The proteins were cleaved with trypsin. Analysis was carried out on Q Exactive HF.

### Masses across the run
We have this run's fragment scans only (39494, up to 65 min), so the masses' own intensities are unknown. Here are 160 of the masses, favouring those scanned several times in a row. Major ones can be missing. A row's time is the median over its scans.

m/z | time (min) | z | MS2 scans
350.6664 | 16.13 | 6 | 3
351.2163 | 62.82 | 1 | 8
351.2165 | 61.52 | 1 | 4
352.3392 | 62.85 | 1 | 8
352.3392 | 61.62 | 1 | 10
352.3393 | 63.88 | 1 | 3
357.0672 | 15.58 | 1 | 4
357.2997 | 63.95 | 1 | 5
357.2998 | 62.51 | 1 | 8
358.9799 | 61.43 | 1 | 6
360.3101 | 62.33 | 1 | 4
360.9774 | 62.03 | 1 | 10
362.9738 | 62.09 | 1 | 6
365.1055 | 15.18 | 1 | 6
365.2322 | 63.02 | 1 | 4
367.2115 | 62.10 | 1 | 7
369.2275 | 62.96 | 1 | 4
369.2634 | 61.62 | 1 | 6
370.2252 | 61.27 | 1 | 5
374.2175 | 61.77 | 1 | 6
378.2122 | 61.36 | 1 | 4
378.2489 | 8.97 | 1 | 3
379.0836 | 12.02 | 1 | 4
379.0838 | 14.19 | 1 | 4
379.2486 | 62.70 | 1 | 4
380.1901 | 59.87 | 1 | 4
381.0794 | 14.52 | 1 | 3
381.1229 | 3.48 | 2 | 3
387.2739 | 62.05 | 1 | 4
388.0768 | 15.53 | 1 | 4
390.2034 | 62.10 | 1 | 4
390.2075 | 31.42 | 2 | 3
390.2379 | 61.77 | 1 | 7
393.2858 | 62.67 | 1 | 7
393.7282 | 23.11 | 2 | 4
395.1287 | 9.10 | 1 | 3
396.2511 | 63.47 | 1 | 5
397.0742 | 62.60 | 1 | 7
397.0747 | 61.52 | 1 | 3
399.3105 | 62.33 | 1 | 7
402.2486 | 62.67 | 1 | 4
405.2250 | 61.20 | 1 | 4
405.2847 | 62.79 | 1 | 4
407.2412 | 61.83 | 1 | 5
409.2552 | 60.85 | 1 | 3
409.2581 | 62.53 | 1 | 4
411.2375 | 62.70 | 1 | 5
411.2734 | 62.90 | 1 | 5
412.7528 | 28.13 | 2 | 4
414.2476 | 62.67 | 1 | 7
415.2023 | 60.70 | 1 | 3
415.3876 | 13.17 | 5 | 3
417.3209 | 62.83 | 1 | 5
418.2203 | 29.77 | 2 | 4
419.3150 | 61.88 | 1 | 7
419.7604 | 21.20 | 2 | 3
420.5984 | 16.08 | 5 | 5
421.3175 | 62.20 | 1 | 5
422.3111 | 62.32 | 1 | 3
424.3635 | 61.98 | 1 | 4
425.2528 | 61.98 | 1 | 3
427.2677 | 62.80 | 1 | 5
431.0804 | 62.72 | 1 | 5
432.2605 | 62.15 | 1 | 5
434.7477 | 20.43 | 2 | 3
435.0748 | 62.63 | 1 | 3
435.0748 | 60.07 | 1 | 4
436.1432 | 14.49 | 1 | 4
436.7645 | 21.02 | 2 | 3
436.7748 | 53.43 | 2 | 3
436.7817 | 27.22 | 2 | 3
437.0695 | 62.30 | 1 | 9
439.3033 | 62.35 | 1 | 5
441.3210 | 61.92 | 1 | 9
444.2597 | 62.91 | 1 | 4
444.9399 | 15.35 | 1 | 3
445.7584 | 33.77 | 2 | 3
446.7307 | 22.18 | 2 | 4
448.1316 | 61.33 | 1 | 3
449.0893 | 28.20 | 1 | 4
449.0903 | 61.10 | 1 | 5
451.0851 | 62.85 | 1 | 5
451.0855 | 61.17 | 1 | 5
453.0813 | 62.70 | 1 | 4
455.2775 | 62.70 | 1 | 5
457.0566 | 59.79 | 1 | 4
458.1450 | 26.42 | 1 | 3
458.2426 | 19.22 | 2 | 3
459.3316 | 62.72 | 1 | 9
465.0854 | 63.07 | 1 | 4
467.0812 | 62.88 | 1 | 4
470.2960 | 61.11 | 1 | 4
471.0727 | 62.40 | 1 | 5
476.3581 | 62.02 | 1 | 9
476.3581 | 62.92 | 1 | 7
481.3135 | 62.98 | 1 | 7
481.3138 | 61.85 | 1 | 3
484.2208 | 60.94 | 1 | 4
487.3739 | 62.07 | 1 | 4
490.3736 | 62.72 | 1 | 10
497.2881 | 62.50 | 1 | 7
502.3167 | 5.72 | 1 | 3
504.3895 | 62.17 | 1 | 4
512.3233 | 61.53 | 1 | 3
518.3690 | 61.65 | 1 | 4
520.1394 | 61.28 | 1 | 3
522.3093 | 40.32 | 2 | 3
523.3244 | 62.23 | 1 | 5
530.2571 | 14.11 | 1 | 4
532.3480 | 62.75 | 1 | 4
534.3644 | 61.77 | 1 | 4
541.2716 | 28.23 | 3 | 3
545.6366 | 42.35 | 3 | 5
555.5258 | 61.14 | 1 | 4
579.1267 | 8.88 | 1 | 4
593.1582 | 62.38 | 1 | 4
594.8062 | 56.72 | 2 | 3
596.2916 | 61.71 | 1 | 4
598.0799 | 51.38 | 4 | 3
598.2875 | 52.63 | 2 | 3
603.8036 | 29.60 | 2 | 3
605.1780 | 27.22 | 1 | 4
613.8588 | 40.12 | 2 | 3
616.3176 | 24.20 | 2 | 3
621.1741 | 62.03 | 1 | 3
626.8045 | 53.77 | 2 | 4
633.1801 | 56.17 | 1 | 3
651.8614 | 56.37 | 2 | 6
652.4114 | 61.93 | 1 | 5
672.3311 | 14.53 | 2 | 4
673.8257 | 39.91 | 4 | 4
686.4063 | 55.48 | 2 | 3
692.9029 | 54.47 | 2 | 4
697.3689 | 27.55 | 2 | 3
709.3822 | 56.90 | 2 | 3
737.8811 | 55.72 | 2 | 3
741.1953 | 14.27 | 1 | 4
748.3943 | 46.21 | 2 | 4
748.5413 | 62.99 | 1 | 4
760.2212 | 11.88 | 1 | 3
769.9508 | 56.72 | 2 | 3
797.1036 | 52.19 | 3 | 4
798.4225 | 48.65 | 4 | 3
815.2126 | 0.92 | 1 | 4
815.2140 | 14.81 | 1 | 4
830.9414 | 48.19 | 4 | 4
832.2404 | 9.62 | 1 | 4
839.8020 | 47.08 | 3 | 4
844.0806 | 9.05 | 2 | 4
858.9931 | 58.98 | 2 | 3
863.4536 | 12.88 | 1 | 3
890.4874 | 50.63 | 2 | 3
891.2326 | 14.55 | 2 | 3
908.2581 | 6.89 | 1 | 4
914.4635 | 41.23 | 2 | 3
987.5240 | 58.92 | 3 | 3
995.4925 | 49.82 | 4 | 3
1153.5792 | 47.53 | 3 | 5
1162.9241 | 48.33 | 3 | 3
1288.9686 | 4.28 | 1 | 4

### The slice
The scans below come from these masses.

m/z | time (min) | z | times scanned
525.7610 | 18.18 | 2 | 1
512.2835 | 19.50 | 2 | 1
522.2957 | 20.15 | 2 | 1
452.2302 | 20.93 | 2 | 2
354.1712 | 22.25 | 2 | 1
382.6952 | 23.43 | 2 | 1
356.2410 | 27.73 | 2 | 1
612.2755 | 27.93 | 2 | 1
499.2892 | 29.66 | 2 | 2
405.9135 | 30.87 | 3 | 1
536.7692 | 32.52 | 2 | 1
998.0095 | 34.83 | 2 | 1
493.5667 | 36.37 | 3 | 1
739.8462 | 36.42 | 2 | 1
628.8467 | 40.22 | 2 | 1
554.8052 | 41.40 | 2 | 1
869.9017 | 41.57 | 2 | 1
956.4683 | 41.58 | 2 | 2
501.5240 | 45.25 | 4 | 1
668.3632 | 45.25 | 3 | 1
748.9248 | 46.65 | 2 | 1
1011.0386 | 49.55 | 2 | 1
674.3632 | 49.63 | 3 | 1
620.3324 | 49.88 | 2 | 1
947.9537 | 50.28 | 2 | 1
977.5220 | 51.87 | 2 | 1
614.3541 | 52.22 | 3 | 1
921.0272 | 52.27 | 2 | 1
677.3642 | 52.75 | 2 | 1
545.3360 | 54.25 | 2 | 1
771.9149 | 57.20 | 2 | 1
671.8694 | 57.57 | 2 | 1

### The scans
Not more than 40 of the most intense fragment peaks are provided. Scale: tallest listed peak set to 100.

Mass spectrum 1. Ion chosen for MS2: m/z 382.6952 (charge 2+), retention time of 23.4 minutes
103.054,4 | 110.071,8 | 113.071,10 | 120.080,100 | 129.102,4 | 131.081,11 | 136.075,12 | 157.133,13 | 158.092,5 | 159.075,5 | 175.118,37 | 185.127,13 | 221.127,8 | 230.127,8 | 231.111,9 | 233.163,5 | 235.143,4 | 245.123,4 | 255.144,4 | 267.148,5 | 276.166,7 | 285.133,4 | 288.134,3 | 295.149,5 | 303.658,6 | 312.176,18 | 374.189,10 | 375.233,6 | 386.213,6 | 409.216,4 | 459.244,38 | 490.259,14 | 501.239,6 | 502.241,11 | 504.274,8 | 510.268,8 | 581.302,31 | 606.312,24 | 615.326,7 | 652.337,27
Fragment ions: nothing assigned
Candidates, best first: no peptide assigned

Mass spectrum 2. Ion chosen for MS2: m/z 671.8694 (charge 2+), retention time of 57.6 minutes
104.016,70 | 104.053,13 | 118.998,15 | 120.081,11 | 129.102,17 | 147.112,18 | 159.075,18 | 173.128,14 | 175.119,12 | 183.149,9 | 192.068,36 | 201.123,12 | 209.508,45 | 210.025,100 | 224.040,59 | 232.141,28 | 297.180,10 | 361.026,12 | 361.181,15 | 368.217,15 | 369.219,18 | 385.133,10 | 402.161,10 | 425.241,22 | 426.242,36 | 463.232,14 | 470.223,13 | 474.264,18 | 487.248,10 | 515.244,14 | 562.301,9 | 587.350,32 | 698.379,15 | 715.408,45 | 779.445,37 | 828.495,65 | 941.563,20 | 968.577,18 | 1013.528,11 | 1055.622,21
Fragment ions: 175.12 (y1), 232.14 (y2), 361.18 (y3), 474.26 (y4), 587.35 (y5), 715.41 (y6), 828.50 (y7), 941.56 (y8), 1055.62 (y9), 159.08 (b2), 402.16 (b4), 515.24 (b5), 698.38 (y6-NH3), 385.13 (b4-NH3), 487.25 (a5)
Candidates, best first:
1. TGENLLQLLEGR: 0.99

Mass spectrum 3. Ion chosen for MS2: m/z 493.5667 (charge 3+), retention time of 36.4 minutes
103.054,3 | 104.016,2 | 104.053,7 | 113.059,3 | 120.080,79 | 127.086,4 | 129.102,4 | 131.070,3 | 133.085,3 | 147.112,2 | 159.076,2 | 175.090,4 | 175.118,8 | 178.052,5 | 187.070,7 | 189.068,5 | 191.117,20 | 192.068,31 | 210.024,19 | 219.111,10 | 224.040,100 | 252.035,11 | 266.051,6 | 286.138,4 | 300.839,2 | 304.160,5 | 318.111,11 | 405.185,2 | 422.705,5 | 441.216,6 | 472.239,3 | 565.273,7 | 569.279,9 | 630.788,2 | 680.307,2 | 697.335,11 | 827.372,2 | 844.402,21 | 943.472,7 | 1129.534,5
Fragment ions: 175.12 (y1), 304.16 (y2), 441.22 (y3), 569.28 (y4), 697.34 (y5), 844.40 (y6), 422.71 (y6++), 943.47 (y7), 472.24 (y7++), 1129.53 (y9), 565.27 (y9++), 630.79 (y10++), 219.11 (b2), 680.31 (y5-NH3), 827.37 (y6-NH3), 191.12 (a2), 159.08 (internal-GE-CO), 187.07 (internal-GE), 189.07 (internal-MG), 286.14 (internal-GEV), 318.11 (internal-MGE), 104.05 (immonium M), 120.08 (immonium F)
Candidates, best first:
1. FAMGEVFQQHER: 0.99

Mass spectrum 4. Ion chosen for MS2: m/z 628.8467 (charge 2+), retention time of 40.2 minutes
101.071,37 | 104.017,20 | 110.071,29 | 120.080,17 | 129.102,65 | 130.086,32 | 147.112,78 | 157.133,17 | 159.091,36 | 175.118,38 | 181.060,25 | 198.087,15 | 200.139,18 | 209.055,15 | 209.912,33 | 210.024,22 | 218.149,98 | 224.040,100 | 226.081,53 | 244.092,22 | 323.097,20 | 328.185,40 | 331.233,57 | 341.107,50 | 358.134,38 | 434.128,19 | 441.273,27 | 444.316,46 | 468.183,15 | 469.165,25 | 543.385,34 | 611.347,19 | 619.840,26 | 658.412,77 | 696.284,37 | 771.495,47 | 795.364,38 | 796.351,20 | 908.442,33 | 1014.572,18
Fragment ions: 147.11 (y1), 218.15 (y2), 331.23 (y3), 444.32 (y4), 543.39 (y5), 658.41 (y6), 771.50 (y7), 1014.57 (y9), 358.13 (b3), 129.10 (y1-H2O), 130.09 (y1-NH3), 200.14 (y2-H2O), 441.27 (y8-H2O++), 226.08 (b2-NH3), 341.11 (b3-NH3), 468.18 (b4-H2O), 469.17 (b4-NH3), 795.36 (b7-H2O), 796.35 (b7-NH3), 908.44 (b8-H2O), 101.07 (a1), 619.84 (precursor-H2O++), 244.09 (internal-DQ), 328.19 (internal-IDV)
Candidates, best first:
1. QNDQIDVLLAK: 0.65
2. QNDQIDVLIAK: 0.30
I/L variants: identical fragment masses.

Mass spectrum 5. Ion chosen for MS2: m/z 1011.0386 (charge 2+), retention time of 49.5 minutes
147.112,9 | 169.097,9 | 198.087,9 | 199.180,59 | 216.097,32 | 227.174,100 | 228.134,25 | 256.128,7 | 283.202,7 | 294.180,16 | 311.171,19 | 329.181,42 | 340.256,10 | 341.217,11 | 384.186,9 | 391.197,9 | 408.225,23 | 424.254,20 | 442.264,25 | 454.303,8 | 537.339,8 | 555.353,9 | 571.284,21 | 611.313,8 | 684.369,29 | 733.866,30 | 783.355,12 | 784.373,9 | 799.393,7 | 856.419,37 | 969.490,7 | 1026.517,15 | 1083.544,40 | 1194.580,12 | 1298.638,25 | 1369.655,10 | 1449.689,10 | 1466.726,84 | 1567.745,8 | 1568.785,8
Fragment ions: 147.11 (y1), 294.18 (y2), 408.23 (y3), 571.28 (y4), 684.37 (y5), 799.39 (y6), 856.42 (y7), 969.49 (y8), 1026.52 (y9), 1083.54 (y10), 1298.64 (y12), 1369.66 (y13), 1466.73 (y14), 733.87 (y14++), 1567.75 (y15), 227.17 (b2), 340.26 (b3), 454.30 (b4), 555.35 (b5), 391.20 (y3-NH3), 1194.58 (y11-NH3), 1449.69 (y14-NH3), 537.34 (b5-H2O), 199.18 (a2), 169.10 (internal-PA), 198.09 (internal-NT-H2O), 216.10 (internal-NT), 228.13 (internal-IN), 256.13 (internal-PAS), 311.17 (internal-INT-H2O), 329.18 (internal-INT), 341.22 (internal-LIN), 384.19 (internal-NTPA), 442.26 (internal-LINT)
Candidates, best first:
1. ILINTPASQGGIGDLYNFK: 0.99

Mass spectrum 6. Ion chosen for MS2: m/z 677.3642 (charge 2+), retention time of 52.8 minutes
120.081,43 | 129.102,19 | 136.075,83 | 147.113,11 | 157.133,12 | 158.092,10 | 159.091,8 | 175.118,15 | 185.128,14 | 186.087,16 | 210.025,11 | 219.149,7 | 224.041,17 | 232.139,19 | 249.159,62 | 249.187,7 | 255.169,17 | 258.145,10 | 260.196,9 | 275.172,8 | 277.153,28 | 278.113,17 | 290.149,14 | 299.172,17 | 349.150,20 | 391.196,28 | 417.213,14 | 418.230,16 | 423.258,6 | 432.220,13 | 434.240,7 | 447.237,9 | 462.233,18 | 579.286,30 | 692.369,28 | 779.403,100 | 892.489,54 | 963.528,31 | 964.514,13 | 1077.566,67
Fragment ions: 175.12 (y1), 232.14 (y2), 432.22 (y4), 579.29 (y5), 692.37 (y6), 779.40 (y7), 892.49 (y8), 963.53 (y9), 1077.57 (y10), 277.15 (b2), 391.20 (b3), 462.23 (b4), 158.09 (y1-NH3), 249.16 (a2), 434.24 (a4), 157.13 (internal-AL-CO), 185.13 (internal-AL), 186.09 (internal-NA), 278.11 (internal-YN), 299.17 (internal-NAL), 349.15 (internal-YNA), 120.08 (immonium F), 136.08 (immonium Y)
Candidates, best first:
1. LYNALSLFAEGR: 0.99

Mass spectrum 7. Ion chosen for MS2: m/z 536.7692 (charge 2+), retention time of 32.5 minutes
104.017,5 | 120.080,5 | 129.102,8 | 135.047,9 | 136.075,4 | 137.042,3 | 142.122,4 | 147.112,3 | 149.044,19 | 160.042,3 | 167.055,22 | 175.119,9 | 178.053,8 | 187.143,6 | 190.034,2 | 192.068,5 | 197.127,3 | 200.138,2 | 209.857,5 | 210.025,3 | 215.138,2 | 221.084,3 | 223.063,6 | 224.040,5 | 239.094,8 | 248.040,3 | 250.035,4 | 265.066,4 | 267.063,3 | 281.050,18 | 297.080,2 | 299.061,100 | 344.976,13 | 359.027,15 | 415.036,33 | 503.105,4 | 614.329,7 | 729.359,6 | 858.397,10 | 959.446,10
Fragment ions: 175.12 (y1), 614.33 (y4), 729.36 (y5), 858.40 (y6), 959.45 (y7), 215.14 (b2), 197.13 (b2-H2O), 187.14 (a2), 136.08 (immonium Y)
Candidates, best first:
1. ITEDYLYR: 0.90

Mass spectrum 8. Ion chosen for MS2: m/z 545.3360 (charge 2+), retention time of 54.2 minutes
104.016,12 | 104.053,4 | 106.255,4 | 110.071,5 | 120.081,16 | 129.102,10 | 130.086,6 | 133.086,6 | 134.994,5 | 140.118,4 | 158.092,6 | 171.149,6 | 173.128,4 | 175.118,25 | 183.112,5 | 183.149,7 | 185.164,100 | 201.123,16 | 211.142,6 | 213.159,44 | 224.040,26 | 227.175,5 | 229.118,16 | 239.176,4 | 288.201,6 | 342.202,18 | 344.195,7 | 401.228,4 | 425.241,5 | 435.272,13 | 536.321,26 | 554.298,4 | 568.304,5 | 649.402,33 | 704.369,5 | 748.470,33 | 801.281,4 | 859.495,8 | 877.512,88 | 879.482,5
Fragment ions: 175.12 (y1), 288.20 (y2), 435.27 (y3), 536.32 (y4), 649.40 (y5), 748.47 (y6), 877.51 (y7), 213.16 (b2), 342.20 (b3), 158.09 (y1-NH3), 859.50 (y7-H2O), 185.16 (a2), 201.12 (internal-VE-CO), 229.12 (internal-VE), 120.08 (immonium F)
Candidates, best first:
1. LVEVLTFLR: 0.99

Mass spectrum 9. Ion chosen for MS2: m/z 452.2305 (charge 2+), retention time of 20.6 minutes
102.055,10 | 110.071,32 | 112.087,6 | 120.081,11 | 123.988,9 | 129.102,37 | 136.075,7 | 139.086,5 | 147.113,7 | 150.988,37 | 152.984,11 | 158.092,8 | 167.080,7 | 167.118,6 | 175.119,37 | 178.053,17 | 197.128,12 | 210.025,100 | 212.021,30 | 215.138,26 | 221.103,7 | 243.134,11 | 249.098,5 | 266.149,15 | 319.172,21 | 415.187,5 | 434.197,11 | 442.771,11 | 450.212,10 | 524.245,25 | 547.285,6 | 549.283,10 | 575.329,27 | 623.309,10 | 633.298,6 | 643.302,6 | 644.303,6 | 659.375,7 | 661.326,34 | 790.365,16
Fragment ions: 175.12 (y1), 319.17 (y3), 434.20 (y4), 547.29 (y5), 661.33 (y6), 790.37 (y7), 243.13 (b2), 158.09 (y1-NH3), 644.30 (y6-NH3), 215.14 (a2), 102.06 (immonium E), 112.09 (immonium R-NH3)
Candidates, best first:
1. IENLDSGR: 0.99

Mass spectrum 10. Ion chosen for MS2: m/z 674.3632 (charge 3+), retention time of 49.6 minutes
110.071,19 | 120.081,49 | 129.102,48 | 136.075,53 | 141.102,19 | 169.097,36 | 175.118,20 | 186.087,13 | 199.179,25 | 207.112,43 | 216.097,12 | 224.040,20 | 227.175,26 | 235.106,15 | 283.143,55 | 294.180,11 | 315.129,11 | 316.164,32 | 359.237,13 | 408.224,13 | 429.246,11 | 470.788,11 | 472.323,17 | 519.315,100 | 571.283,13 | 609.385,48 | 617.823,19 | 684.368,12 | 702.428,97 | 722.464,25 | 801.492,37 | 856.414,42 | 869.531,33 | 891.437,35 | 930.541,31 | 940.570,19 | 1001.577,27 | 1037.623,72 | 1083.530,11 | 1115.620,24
The same neutral mass as scan 5, at another charge and at about the same time. Recurring here: scan 5's b2, y2, y3, y4, y5, y7 and y10.
Fragment ions: 294.18 (y2), 408.22 (y3), 571.28 (y4), 684.37 (y5), 856.41 (y7), 1083.53 (y10), 227.18 (b2), 129.10 (y1-H2O), 199.18 (a2), 120.08 (immonium F), 136.08 (immonium Y)
Candidates, best first:
1. ILINTPASQGGIGDLYNFK: 0.90
Probable second peptide in the scan: FYPAFIHILAR (2+, m/z 674.38): 175.12 (y1), 359.24 (y3), 472.32 (y4), 722.46 (y6), 869.53 (y7), 940.57 (y8), 1037.62 (y9)

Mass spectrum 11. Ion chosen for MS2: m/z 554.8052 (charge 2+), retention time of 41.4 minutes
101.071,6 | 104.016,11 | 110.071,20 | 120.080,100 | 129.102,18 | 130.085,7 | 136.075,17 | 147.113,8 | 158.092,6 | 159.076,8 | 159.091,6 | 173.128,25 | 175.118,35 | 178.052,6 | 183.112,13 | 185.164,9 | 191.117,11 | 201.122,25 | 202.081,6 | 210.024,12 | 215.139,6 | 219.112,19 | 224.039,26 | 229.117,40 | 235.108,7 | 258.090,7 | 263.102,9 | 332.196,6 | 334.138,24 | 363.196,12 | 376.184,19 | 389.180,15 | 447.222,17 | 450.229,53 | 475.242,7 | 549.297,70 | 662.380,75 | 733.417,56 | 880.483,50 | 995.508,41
Fragment ions: 175.12 (y1), 363.20 (y3), 450.23 (y4), 549.30 (y5), 662.38 (y6), 733.42 (y7), 880.48 (y8), 995.51 (y9), 229.12 (b2), 376.18 (b3), 447.22 (b4), 158.09 (y1-NH3), 201.12 (a2), 191.12 (internal-FA-CO), 219.11 (internal-FA), 235.11 (internal-DF-CO), 263.10 (internal-DF), 332.20 (internal-FAL), 334.14 (internal-DFA), 120.08 (immonium F)
Candidates, best first:
1. IDFALVSSTR: 0.99

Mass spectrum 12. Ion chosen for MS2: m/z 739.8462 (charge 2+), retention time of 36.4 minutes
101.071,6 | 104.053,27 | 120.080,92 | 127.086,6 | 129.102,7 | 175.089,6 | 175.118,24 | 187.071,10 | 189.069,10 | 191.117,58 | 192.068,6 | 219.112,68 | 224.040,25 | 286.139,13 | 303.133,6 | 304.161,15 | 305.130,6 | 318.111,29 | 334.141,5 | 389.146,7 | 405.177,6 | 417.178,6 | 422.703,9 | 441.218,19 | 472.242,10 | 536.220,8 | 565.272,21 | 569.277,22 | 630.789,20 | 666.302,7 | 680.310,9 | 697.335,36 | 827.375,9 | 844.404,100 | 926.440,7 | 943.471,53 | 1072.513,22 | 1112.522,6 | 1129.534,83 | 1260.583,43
Same neutral mass as scan 3, in a different charge state and at about the same time. Shared peaks include that scan's y5, y6, y6++, y7, y7++, y9, y9++ and y10++.
Fragment ions: 175.12 (y1), 304.16 (y2), 441.22 (y3), 569.28 (y4), 697.34 (y5), 844.40 (y6), 422.70 (y6++), 943.47 (y7), 472.24 (y7++), 1072.51 (y8), 1129.53 (y9), 565.27 (y9++), 1260.58 (y10), 630.79 (y10++), 666.30 (y11++), 219.11 (b2), 536.22 (b5), 680.31 (y5-NH3), 827.38 (y6-NH3), 926.44 (y7-NH3), 1112.52 (y9-NH3), 191.12 (a2), 187.07 (internal-GE), 189.07 (internal-MG), 286.14 (internal-GEV), 318.11 (internal-MGE), 389.15 (internal-AMGE), 417.18 (internal-MGEV), 101.07 (immonium Q), 104.05 (immonium M), 120.08 (immonium F)
Candidates, best first:
1. FAMGEVFQQHER: 0.99

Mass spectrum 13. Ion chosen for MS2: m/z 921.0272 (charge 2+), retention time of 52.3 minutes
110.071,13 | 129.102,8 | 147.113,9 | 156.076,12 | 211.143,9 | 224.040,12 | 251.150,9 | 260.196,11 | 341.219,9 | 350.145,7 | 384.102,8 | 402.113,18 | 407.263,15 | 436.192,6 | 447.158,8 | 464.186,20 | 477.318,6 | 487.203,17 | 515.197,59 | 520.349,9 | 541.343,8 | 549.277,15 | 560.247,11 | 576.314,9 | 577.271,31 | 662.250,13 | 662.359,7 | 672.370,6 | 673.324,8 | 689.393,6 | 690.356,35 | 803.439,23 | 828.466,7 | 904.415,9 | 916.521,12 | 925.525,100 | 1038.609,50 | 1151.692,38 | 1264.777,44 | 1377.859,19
Fragment ions: 541.34 (y5), 828.47 (y8), 925.53 (y9), 1038.61 (y10), 1151.69 (y11), 1264.78 (y12), 1377.86 (y13), 464.19 (b4), 577.27 (b5), 690.36 (b6), 803.44 (b7), 916.52 (b8), 447.16 (b4-NH3), 560.25 (b5-NH3), 673.32 (b6-NH3), 436.19 (a4), 549.28 (a5), 662.36 (a6), 211.14 (internal-LP), 251.15 (internal-HL), 350.15 (internal-PDH), 477.32 (internal-HLLI), 576.31 (internal-PDHLL), 689.39 (internal-PDHLLI), 110.07 (immonium H)
Candidates, best first:
1. NPDHLLILPGVMPIVGR: 0.90

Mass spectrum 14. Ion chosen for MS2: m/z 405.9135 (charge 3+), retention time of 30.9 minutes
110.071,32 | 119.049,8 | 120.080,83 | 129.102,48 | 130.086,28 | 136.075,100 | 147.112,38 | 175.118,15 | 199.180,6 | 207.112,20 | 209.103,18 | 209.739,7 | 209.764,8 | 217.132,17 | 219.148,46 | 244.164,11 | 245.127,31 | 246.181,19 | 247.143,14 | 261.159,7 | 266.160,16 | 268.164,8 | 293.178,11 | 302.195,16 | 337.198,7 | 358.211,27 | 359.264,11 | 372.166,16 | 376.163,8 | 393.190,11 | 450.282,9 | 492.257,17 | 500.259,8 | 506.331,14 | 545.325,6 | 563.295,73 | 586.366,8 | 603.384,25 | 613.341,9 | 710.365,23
Fragment ions: 147.11 (y1), 246.18 (y2), 359.26 (y3), 506.33 (y4), 603.38 (y5), 302.20 (y5++), 372.17 (b3), 500.26 (b4), 613.34 (b5), 129.10 (y1-H2O), 130.09 (y1-NH3), 207.11 (a2), 209.10 (internal-AH), 217.13 (internal-PF-CO), 245.13 (internal-PF), 261.16 (internal-FL), 266.16 (internal-HK), 337.20 (internal-AHK), 358.21 (internal-IPF), 450.28 (internal-AHKI), 110.07 (immonium H), 120.08 (immonium F), 136.08 (immonium Y)
Candidates, best first:
1. YAHKIPFLVK: 0.99

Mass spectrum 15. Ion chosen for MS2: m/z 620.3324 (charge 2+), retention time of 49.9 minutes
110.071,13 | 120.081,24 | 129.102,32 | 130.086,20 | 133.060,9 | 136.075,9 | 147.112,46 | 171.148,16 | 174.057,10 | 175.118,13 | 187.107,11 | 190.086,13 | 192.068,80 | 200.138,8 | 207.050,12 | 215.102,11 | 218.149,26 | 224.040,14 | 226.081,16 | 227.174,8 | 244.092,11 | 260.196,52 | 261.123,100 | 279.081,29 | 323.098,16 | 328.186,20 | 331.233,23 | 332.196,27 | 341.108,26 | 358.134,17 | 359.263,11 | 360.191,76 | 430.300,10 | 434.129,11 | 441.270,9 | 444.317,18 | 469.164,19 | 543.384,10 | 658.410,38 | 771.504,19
Fragment ions: 147.11 (y1), 218.15 (y2), 331.23 (y3), 444.32 (y4), 543.38 (y5), 658.41 (y6), 226.08 (b2), 341.11 (b3), 469.16 (b4), 129.10 (y1-H2O), 130.09 (y1-NH3), 200.14 (y2-H2O), 441.27 (y8-H2O++), 323.10 (b3-H2O), 328.19 (internal-IDV), 358.13 (internal-NDQ)
Candidates, best first:
1. (-17.03)-QNDQIDVLLAK: 0.65
2. (-17.03)-QNDQIDVLIAK: 0.30
I/L variants: identical fragment masses.

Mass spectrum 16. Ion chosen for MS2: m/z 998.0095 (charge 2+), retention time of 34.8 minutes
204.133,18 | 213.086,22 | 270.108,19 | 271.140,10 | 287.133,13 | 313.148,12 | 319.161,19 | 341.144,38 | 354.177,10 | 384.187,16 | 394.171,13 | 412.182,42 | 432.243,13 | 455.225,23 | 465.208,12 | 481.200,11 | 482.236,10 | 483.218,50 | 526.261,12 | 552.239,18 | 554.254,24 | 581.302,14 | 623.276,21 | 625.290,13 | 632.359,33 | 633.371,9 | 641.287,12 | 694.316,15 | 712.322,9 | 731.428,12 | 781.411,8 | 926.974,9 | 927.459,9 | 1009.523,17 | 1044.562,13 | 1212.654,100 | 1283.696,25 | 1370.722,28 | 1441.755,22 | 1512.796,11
Fragment ions: 204.13 (y2), 319.16 (y3), 432.24 (y4), 632.36 (y6), 731.43 (y7), 1044.56 (y10), 1212.65 (y12), 1283.70 (y13), 1370.72 (y14), 1441.76 (y15), 1512.80 (y16), 926.97 (y20++), 412.18 (b5), 483.22 (b6), 554.25 (b7), 625.29 (b8), 712.32 (b9), 394.17 (b5-H2O), 465.21 (b6-H2O), 694.32 (b9-H2O), 384.19 (a5), 455.23 (a6), 526.26 (a7), 213.09 (internal-PD), 270.11 (internal-PDG), 271.14 (internal-GAAA), 341.14 (internal-APDG), 354.18 (internal-PAGQ), 482.24 (internal-PAGQQ), 581.30 (internal-PAGQQV)
Candidates, best first:
1. AAPDGAAASAPAGQQVSLLDGK: 0.99

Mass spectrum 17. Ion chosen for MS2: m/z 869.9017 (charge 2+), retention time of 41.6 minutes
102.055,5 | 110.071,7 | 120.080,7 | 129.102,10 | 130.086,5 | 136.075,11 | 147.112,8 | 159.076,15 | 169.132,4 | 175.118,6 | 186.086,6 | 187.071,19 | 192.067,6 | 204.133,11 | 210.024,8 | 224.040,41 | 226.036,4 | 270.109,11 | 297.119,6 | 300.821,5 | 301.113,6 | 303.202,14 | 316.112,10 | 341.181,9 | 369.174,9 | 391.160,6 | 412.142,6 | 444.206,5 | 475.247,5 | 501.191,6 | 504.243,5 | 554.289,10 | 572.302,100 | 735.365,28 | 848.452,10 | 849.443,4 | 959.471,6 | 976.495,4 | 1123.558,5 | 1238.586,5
Fragment ions: 147.11 (y1), 204.13 (y2), 303.20 (y3), 475.25 (y5), 572.30 (y6), 735.37 (y7), 848.45 (y8), 976.50 (y9), 1123.56 (y10), 1238.59 (y11), 187.07 (b2), 316.11 (b3), 501.19 (b5), 129.10 (y1-H2O), 130.09 (y1-NH3), 554.29 (y6-H2O), 959.47 (y9-NH3), 159.08 (a2), 186.09 (internal-GQ), 270.11 (internal-PGD), 301.11 (internal-GQD), 369.17 (internal-PGDV), 391.16 (internal-QDF), 504.24 (internal-DFQL), 102.06 (immonium E), 120.08 (immonium F), 136.08 (immonium Y)
Candidates, best first:
1. DAEGQDFQLYPGDVGK: 0.99

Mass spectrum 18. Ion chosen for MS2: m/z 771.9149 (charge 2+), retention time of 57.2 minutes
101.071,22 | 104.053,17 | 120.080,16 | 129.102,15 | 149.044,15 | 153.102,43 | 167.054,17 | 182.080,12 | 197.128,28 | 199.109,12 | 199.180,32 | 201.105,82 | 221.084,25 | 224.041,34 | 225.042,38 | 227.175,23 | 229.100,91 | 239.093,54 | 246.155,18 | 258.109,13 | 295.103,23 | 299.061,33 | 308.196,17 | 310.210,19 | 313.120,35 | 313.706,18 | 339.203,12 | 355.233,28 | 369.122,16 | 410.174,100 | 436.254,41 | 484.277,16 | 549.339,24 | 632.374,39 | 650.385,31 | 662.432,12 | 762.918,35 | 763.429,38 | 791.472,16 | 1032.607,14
Fragment ions: 182.08 (y1), 313.12 (y2), 410.17 (y3), 227.18 (b2), 355.23 (b3), 484.28 (b4), 791.47 (b7), 1032.61 (b9), 199.18 (a2), 308.20 (internal-PPL), 339.20 (internal-PLQ), 436.25 (internal-PPLQ), 549.34 (internal-PPLQL), 650.39 (internal-PPLQLT), 101.07 (immonium Q), 104.05 (immonium M)
Candidates, best first:
1. LLQEPPLQLTPMY: 0.99

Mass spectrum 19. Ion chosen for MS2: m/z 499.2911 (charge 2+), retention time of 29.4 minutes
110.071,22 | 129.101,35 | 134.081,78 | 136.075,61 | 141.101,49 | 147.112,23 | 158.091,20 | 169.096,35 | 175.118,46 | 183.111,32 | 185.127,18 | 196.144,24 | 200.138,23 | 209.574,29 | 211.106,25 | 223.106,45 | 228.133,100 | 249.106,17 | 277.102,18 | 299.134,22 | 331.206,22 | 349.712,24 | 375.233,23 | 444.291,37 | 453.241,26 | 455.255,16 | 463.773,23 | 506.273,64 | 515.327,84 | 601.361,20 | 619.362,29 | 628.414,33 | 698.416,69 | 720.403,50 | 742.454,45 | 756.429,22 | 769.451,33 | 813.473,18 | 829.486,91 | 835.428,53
Fragment ions: 175.12 (y1), 331.21 (y3), 444.29 (y4), 515.33 (y5), 628.41 (y6), 742.45 (y7), 829.49 (y8), 463.77 (y9++), 169.10 (b2), 158.09 (y1-NH3), 455.26 (y9-NH3++), 141.10 (a2), 228.13 (a3), 185.13 (internal-LA), 299.13 (internal-PSN)
Candidates, best first:
1. APSNLAIVGR: 0.99

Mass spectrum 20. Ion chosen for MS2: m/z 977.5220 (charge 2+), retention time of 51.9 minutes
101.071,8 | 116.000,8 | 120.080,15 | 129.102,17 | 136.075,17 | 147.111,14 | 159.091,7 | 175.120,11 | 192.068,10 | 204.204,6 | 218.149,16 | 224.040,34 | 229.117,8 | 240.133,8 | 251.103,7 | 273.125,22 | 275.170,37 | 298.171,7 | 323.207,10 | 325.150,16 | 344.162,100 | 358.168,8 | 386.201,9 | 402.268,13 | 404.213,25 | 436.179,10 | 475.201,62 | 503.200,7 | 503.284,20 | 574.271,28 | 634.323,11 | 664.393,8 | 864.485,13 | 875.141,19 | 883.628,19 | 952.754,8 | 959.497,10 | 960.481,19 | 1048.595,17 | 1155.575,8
Fragment ions: 147.11 (y1), 218.15 (y2), 402.27 (y4), 664.39 (y6), 864.49 (y8), 1048.60 (y10), 251.10 (b2), 436.18 (b4), 129.10 (y1-H2O), 101.07 (immonium Q), 136.08 (immonium Y)
Candidates, best first:
1. YSGQQTQLAIAEYVALAK: 0.90

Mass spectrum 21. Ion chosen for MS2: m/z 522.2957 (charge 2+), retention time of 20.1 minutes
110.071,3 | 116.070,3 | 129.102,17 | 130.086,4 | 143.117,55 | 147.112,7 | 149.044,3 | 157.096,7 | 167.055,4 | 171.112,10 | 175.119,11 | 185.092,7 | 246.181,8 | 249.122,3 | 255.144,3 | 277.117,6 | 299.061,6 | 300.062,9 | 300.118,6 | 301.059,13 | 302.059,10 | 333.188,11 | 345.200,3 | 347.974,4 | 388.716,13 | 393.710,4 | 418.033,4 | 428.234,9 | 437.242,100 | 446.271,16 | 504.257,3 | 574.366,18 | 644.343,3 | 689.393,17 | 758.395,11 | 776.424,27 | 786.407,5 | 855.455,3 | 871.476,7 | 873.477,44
Fragment ions: 175.12 (y1), 333.19 (y3), 446.27 (y4), 574.37 (y5), 689.39 (y6), 345.20 (y6++), 776.42 (y7), 388.72 (y7++), 873.48 (y8), 437.24 (y8++), 171.11 (b2), 428.23 (y8-H2O++), 143.12 (a2), 157.10 (internal-PS-CO), 185.09 (internal-PS), 300.12 (internal-PSD)
Candidates, best first:
1. GIPSDKISAR: 0.99

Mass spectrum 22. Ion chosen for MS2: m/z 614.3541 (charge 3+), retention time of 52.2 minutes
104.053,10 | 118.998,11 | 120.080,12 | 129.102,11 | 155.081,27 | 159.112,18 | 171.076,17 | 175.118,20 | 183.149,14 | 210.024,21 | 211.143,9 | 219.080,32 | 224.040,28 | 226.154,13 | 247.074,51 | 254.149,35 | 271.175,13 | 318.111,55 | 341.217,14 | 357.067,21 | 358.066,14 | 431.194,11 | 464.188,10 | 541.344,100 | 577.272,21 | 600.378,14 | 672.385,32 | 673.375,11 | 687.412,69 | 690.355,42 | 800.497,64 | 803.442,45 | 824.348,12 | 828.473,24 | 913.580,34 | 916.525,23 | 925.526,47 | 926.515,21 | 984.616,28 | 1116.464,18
The same neutral mass as scan 13, in a different charge state and at about the same time. Shared peaks include that scan's b4, b5, b6, b7, b8, y5, y8 and y9.
Fragment ions: 175.12 (y1), 541.34 (y5), 271.18 (y5++), 672.39 (y6), 828.47 (y8), 925.53 (y9), 464.19 (b4), 577.27 (b5), 690.36 (b6), 803.44 (b7), 916.53 (b8), 254.15 (internal-PGV), 104.05 (immonium M)
Candidates, best first:
1. NPDHLLILPGVMPIVGR: 0.99

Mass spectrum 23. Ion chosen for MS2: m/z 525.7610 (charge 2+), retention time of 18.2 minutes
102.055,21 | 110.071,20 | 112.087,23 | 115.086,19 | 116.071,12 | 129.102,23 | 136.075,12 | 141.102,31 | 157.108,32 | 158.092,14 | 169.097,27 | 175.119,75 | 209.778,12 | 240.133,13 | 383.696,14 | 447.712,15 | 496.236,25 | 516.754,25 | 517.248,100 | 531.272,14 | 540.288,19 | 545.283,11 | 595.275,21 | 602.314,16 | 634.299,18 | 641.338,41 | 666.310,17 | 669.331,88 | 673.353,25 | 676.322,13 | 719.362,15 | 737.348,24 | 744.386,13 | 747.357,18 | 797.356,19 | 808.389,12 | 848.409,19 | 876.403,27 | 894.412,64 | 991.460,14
Fragment ions: 175.12 (y1), 634.30 (y6), 797.36 (y7), 894.41 (y8), 447.71 (y8++), 545.28 (b5), 676.32 (b6), 747.36 (b7), 876.40 (b8), 157.11 (y1-H2O), 158.09 (y1-NH3), 719.36 (a7), 848.41 (a8), 516.75 (precursor-H2O++), 517.25 (precursor-NH3++), 102.06 (immonium E), 112.09 (immonium R-NH3), 136.08 (immonium Y)
Candidates, best first:
1. RPYGAMAER: 0.99
Probable second peptide in the scan: GRAPTGEPAAAAEM(+15.99)TK (3+, m/z 525.26): 540.29 (b6), 595.28 (y5), 666.31 (y6), 669.33 (b7), 737.35 (y7), 808.39 (y8)

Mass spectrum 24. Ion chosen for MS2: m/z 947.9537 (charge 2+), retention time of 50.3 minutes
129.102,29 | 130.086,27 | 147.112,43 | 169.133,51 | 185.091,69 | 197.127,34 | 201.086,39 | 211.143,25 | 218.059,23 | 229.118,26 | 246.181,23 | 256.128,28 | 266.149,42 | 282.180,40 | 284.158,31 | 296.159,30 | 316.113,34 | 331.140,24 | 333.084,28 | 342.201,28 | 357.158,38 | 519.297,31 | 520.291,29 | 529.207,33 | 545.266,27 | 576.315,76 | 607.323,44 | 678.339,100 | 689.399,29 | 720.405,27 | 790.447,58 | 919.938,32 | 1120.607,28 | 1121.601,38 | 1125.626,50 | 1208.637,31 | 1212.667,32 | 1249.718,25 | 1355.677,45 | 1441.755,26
Fragment ions: 147.11 (y1), 520.29 (y4), 607.32 (y5), 720.41 (y6), 1355.68 (y11), 678.34 (y11++), 296.16 (b3), 129.10 (y1-H2O), 130.09 (y1-NH3), 197.13 (a2), 316.11 (internal-AED)
Candidates, best first:
1. (-17.03)-QLAEDPFNNYLSMNKK: 0.90

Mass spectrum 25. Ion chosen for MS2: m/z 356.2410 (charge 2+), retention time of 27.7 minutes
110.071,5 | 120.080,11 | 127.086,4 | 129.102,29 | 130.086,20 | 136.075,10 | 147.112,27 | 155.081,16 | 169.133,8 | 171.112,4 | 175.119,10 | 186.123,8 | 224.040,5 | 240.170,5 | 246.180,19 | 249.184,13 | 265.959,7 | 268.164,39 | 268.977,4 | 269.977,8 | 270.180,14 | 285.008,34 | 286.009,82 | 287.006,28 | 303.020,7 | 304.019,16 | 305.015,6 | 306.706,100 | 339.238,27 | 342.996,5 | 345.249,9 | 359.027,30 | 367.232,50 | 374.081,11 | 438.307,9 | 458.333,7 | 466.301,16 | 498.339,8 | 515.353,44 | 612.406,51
Fragment ions: 147.11 (y1), 246.18 (y2), 345.25 (y3), 458.33 (y4), 515.35 (y5), 612.41 (y6), 306.71 (y6++), 367.23 (b4), 466.30 (b5), 129.10 (y1-H2O), 130.09 (y1-NH3), 169.13 (a2), 339.24 (a4), 438.31 (a5), 127.09 (internal-PG-CO), 155.08 (internal-PG), 171.11 (internal-GL), 268.16 (internal-PGL), 270.18 (internal-GLV)
Candidates, best first:
1. VPGLVVK: 0.99

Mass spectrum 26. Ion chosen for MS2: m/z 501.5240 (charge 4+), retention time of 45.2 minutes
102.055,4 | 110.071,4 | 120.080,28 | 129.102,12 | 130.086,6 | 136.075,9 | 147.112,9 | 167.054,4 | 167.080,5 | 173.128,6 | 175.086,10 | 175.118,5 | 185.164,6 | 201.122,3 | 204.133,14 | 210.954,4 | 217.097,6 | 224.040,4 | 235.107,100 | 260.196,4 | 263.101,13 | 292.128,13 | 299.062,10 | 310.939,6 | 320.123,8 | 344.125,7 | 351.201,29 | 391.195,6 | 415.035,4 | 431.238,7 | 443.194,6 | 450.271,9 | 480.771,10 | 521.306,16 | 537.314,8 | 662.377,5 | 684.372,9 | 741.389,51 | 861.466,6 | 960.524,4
Fragment ions: 147.11 (y1), 260.20 (y2), 662.38 (y5), 861.47 (y7), 431.24 (y7++), 960.52 (y8), 480.77 (y8++), 537.31 (y9++), 129.10 (y1-H2O), 130.09 (y1-NH3), 344.13 (b3-H2O), 443.19 (b4-H2O), 102.06 (a1), 110.07 (immonium H)
Candidates, best first:
1. EMTVIENLLVAQHQHLK: 0.90
Probable second peptide in the scan: DFGYAVFGK (2+, m/z 502.25): 204.13 (y2), 263.10 (b2), 320.12 (b3), 351.20 (y3), 450.27 (y4), 521.31 (y5), 684.37 (y6), 741.39 (y7)

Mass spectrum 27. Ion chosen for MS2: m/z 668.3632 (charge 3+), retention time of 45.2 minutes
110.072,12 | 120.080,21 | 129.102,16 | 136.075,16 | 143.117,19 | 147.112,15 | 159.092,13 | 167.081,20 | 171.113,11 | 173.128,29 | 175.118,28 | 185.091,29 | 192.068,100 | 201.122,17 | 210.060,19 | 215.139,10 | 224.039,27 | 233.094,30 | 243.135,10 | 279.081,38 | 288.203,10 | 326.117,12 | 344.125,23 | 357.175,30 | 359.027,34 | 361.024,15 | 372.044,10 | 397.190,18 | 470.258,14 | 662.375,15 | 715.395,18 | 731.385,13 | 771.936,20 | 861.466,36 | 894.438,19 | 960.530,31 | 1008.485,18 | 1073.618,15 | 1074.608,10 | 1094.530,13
Same neutral mass as scan 26, at another charge and at about the same time. The peaks in common include that scan's y1, y5, y7 and y8.
Fragment ions: 147.11 (y1), 662.38 (y5), 861.47 (y7), 960.53 (y8), 1073.62 (y9), 715.40 (y12++), 771.94 (y13++), 129.10 (y1-H2O), 344.13 (b3-H2O), 233.09 (a2), 357.18 (internal-IEN), 470.26 (internal-IENL), 110.07 (immonium H)
Candidates, best first:
1. EMTVIENLLVAQHQHLK: 0.90

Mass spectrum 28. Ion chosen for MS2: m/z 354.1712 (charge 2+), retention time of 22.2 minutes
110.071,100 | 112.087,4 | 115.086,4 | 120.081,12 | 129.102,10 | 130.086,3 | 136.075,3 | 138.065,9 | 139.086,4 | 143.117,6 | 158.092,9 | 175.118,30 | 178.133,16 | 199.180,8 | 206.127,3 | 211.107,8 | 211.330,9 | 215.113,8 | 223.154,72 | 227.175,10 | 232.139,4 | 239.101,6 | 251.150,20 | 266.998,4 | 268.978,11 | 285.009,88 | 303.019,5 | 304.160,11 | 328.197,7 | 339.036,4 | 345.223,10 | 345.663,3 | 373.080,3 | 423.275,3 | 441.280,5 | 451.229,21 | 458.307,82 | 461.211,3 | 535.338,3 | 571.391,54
Fragment ions: nothing assigned
Candidates, best first: none found

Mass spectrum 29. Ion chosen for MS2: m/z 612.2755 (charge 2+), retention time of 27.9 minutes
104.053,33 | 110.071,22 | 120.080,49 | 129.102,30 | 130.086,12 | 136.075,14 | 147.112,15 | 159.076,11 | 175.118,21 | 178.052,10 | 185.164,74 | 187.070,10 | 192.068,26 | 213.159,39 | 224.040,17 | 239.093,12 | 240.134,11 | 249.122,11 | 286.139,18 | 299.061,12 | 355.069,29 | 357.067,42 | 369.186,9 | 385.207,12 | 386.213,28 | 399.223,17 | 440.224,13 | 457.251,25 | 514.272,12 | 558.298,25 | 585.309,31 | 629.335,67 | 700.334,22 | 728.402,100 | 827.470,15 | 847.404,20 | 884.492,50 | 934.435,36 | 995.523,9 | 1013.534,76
Fragment ions: 175.12 (y1), 386.21 (y3), 514.27 (y4), 585.31 (y5), 700.33 (y6), 847.40 (y7), 934.44 (y8), 159.08 (b2), 369.19 (y3-NH3), 104.05 (immonium M), 120.08 (immonium F)
Candidates, best first:
1. TGMSFDAQPNR: 0.99

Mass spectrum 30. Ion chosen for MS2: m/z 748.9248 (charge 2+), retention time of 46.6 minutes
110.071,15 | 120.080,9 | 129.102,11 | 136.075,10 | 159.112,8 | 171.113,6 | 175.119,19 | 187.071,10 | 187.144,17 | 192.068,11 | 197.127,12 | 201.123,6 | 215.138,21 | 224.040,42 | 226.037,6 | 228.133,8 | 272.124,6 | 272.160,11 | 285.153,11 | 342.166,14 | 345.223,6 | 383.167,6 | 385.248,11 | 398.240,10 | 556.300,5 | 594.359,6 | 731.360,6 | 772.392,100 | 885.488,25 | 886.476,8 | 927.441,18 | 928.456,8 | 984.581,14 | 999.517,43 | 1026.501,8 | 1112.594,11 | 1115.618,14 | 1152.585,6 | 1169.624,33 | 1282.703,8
Fragment ions: 175.12 (y1), 345.22 (y3), 772.39 (y7), 999.52 (y9), 1112.59 (y10), 1169.62 (y11), 1282.70 (y12), 215.14 (b2), 385.25 (b4), 1152.59 (y11-NH3), 197.13 (b2-H2O), 594.36 (b6-H2O), 187.14 (a2), 171.11 (internal-IG), 228.13 (internal-LN), 272.16 (internal-TIG), 285.15 (internal-GLN), 398.24 (internal-IGLN)
Candidates, best first:
1. ITIGLNLPSNELGR: 0.99

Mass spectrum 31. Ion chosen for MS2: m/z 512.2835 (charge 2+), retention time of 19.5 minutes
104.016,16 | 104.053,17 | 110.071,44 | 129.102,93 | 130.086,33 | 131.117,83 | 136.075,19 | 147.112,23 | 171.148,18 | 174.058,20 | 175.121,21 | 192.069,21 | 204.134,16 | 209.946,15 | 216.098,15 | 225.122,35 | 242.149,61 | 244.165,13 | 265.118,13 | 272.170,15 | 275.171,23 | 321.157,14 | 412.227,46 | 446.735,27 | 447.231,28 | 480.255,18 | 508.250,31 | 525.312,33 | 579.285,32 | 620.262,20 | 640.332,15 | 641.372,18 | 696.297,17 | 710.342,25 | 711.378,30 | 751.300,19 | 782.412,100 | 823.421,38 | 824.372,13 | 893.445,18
Fragment ions: 147.11 (y1), 204.13 (y2), 275.17 (y3), 412.23 (y4), 525.31 (y5), 640.33 (y6), 711.38 (y7), 782.41 (y8), 242.15 (b2), 129.10 (y1-H2O), 130.09 (y1-NH3), 893.45 (y9-NH3), 446.74 (y9-H2O++), 447.23 (y9-NH3++), 225.12 (b2-NH3), 110.07 (immonium H)
Candidates, best first:
1. LQAADIHAGK: 0.99

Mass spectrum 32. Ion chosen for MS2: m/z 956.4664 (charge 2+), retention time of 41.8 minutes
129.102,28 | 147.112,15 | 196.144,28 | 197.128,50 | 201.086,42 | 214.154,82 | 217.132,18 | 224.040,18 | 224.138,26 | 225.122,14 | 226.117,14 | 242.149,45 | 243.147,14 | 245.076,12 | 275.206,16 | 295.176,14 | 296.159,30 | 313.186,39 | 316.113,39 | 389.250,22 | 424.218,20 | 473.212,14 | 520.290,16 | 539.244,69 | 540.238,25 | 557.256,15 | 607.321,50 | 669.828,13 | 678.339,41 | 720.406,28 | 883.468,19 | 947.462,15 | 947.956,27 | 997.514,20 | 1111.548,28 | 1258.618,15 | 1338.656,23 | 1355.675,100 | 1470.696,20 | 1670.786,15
Relative to scan 24, the neutral mass is about 17.03 Da heavier. Shared peaks include scan 24's y1, y4, y5, y6, y11 and y11++. Shifted by that mass: scan 24's b3 to 313.19.
Fragment ions: 147.11 (y1), 275.21 (y2), 389.25 (y3), 520.29 (y4), 607.32 (y5), 720.41 (y6), 883.47 (y7), 997.51 (y8), 1111.55 (y9), 1258.62 (y10), 1355.68 (y11), 678.34 (y11++), 1470.70 (y12), 1670.79 (y14), 242.15 (b2), 313.19 (b3), 557.26 (b5), 129.10 (y1-H2O), 1338.66 (y11-NH3), 669.83 (y11-NH3++), 224.14 (b2-H2O), 225.12 (b2-NH3), 295.18 (b3-H2O), 296.16 (b3-NH3), 424.22 (b4-H2O), 539.24 (b5-H2O), 214.15 (a2), 947.46 (precursor-H2O++), 947.96 (precursor-NH3++), 201.09 (internal-AE), 245.08 (internal-ED), 316.11 (internal-AED), 473.21 (internal-PFNN)
Candidates, best first:
1. QLAEDPFNNYLSMNKK: 0.99

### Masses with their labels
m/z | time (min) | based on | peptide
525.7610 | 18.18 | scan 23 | RPYGAMAER
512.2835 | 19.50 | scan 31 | LQAADIHAGK
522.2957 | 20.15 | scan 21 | GIPSDKISAR
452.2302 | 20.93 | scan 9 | IENLDSGR
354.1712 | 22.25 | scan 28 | no label
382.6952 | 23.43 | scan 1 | no label
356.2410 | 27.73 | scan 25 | VPGLVVK
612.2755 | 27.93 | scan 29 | TGMSFDAQPNR
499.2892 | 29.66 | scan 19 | APSNLAIVGR
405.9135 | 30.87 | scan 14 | YAHKIPFLVK
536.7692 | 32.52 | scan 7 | ITEDYLYR
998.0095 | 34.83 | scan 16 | AAPDGAAASAPAGQQVSLLDGK
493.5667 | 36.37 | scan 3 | FAMGEVFQQHER
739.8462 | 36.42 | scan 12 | FAMGEVFQQHER
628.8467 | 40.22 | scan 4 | QNDQIDVLLAK (I or L uncertain)
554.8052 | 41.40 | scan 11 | IDFALVSSTR
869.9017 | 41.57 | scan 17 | DAEGQDFQLYPGDVGK
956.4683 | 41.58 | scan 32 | QLAEDPFNNYLSMNKK
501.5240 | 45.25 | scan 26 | EMTVIENLLVAQHQHLK
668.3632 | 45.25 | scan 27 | EMTVIENLLVAQHQHLK
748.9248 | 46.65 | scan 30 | ITIGLNLPSNELGR
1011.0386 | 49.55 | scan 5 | ILINTPASQGGIGDLYNFK
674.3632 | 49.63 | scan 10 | ILINTPASQGGIGDLYNFK
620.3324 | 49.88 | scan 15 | (-17.03)-QNDQIDVLLAK (I or L uncertain)
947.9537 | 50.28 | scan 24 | (-17.03)-QLAEDPFNNYLSMNKK
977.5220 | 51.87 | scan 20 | YSGQQTQLAIAEYVALAK
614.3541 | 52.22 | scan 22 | NPDHLLILPGVMPIVGR
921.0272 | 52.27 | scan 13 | NPDHLLILPGVMPIVGR
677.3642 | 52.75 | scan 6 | LYNALSLFAEGR
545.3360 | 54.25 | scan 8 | LVEVLTFLR
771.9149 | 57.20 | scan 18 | LLQEPPLQLTPMY
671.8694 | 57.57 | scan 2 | TGENLLQLLEGR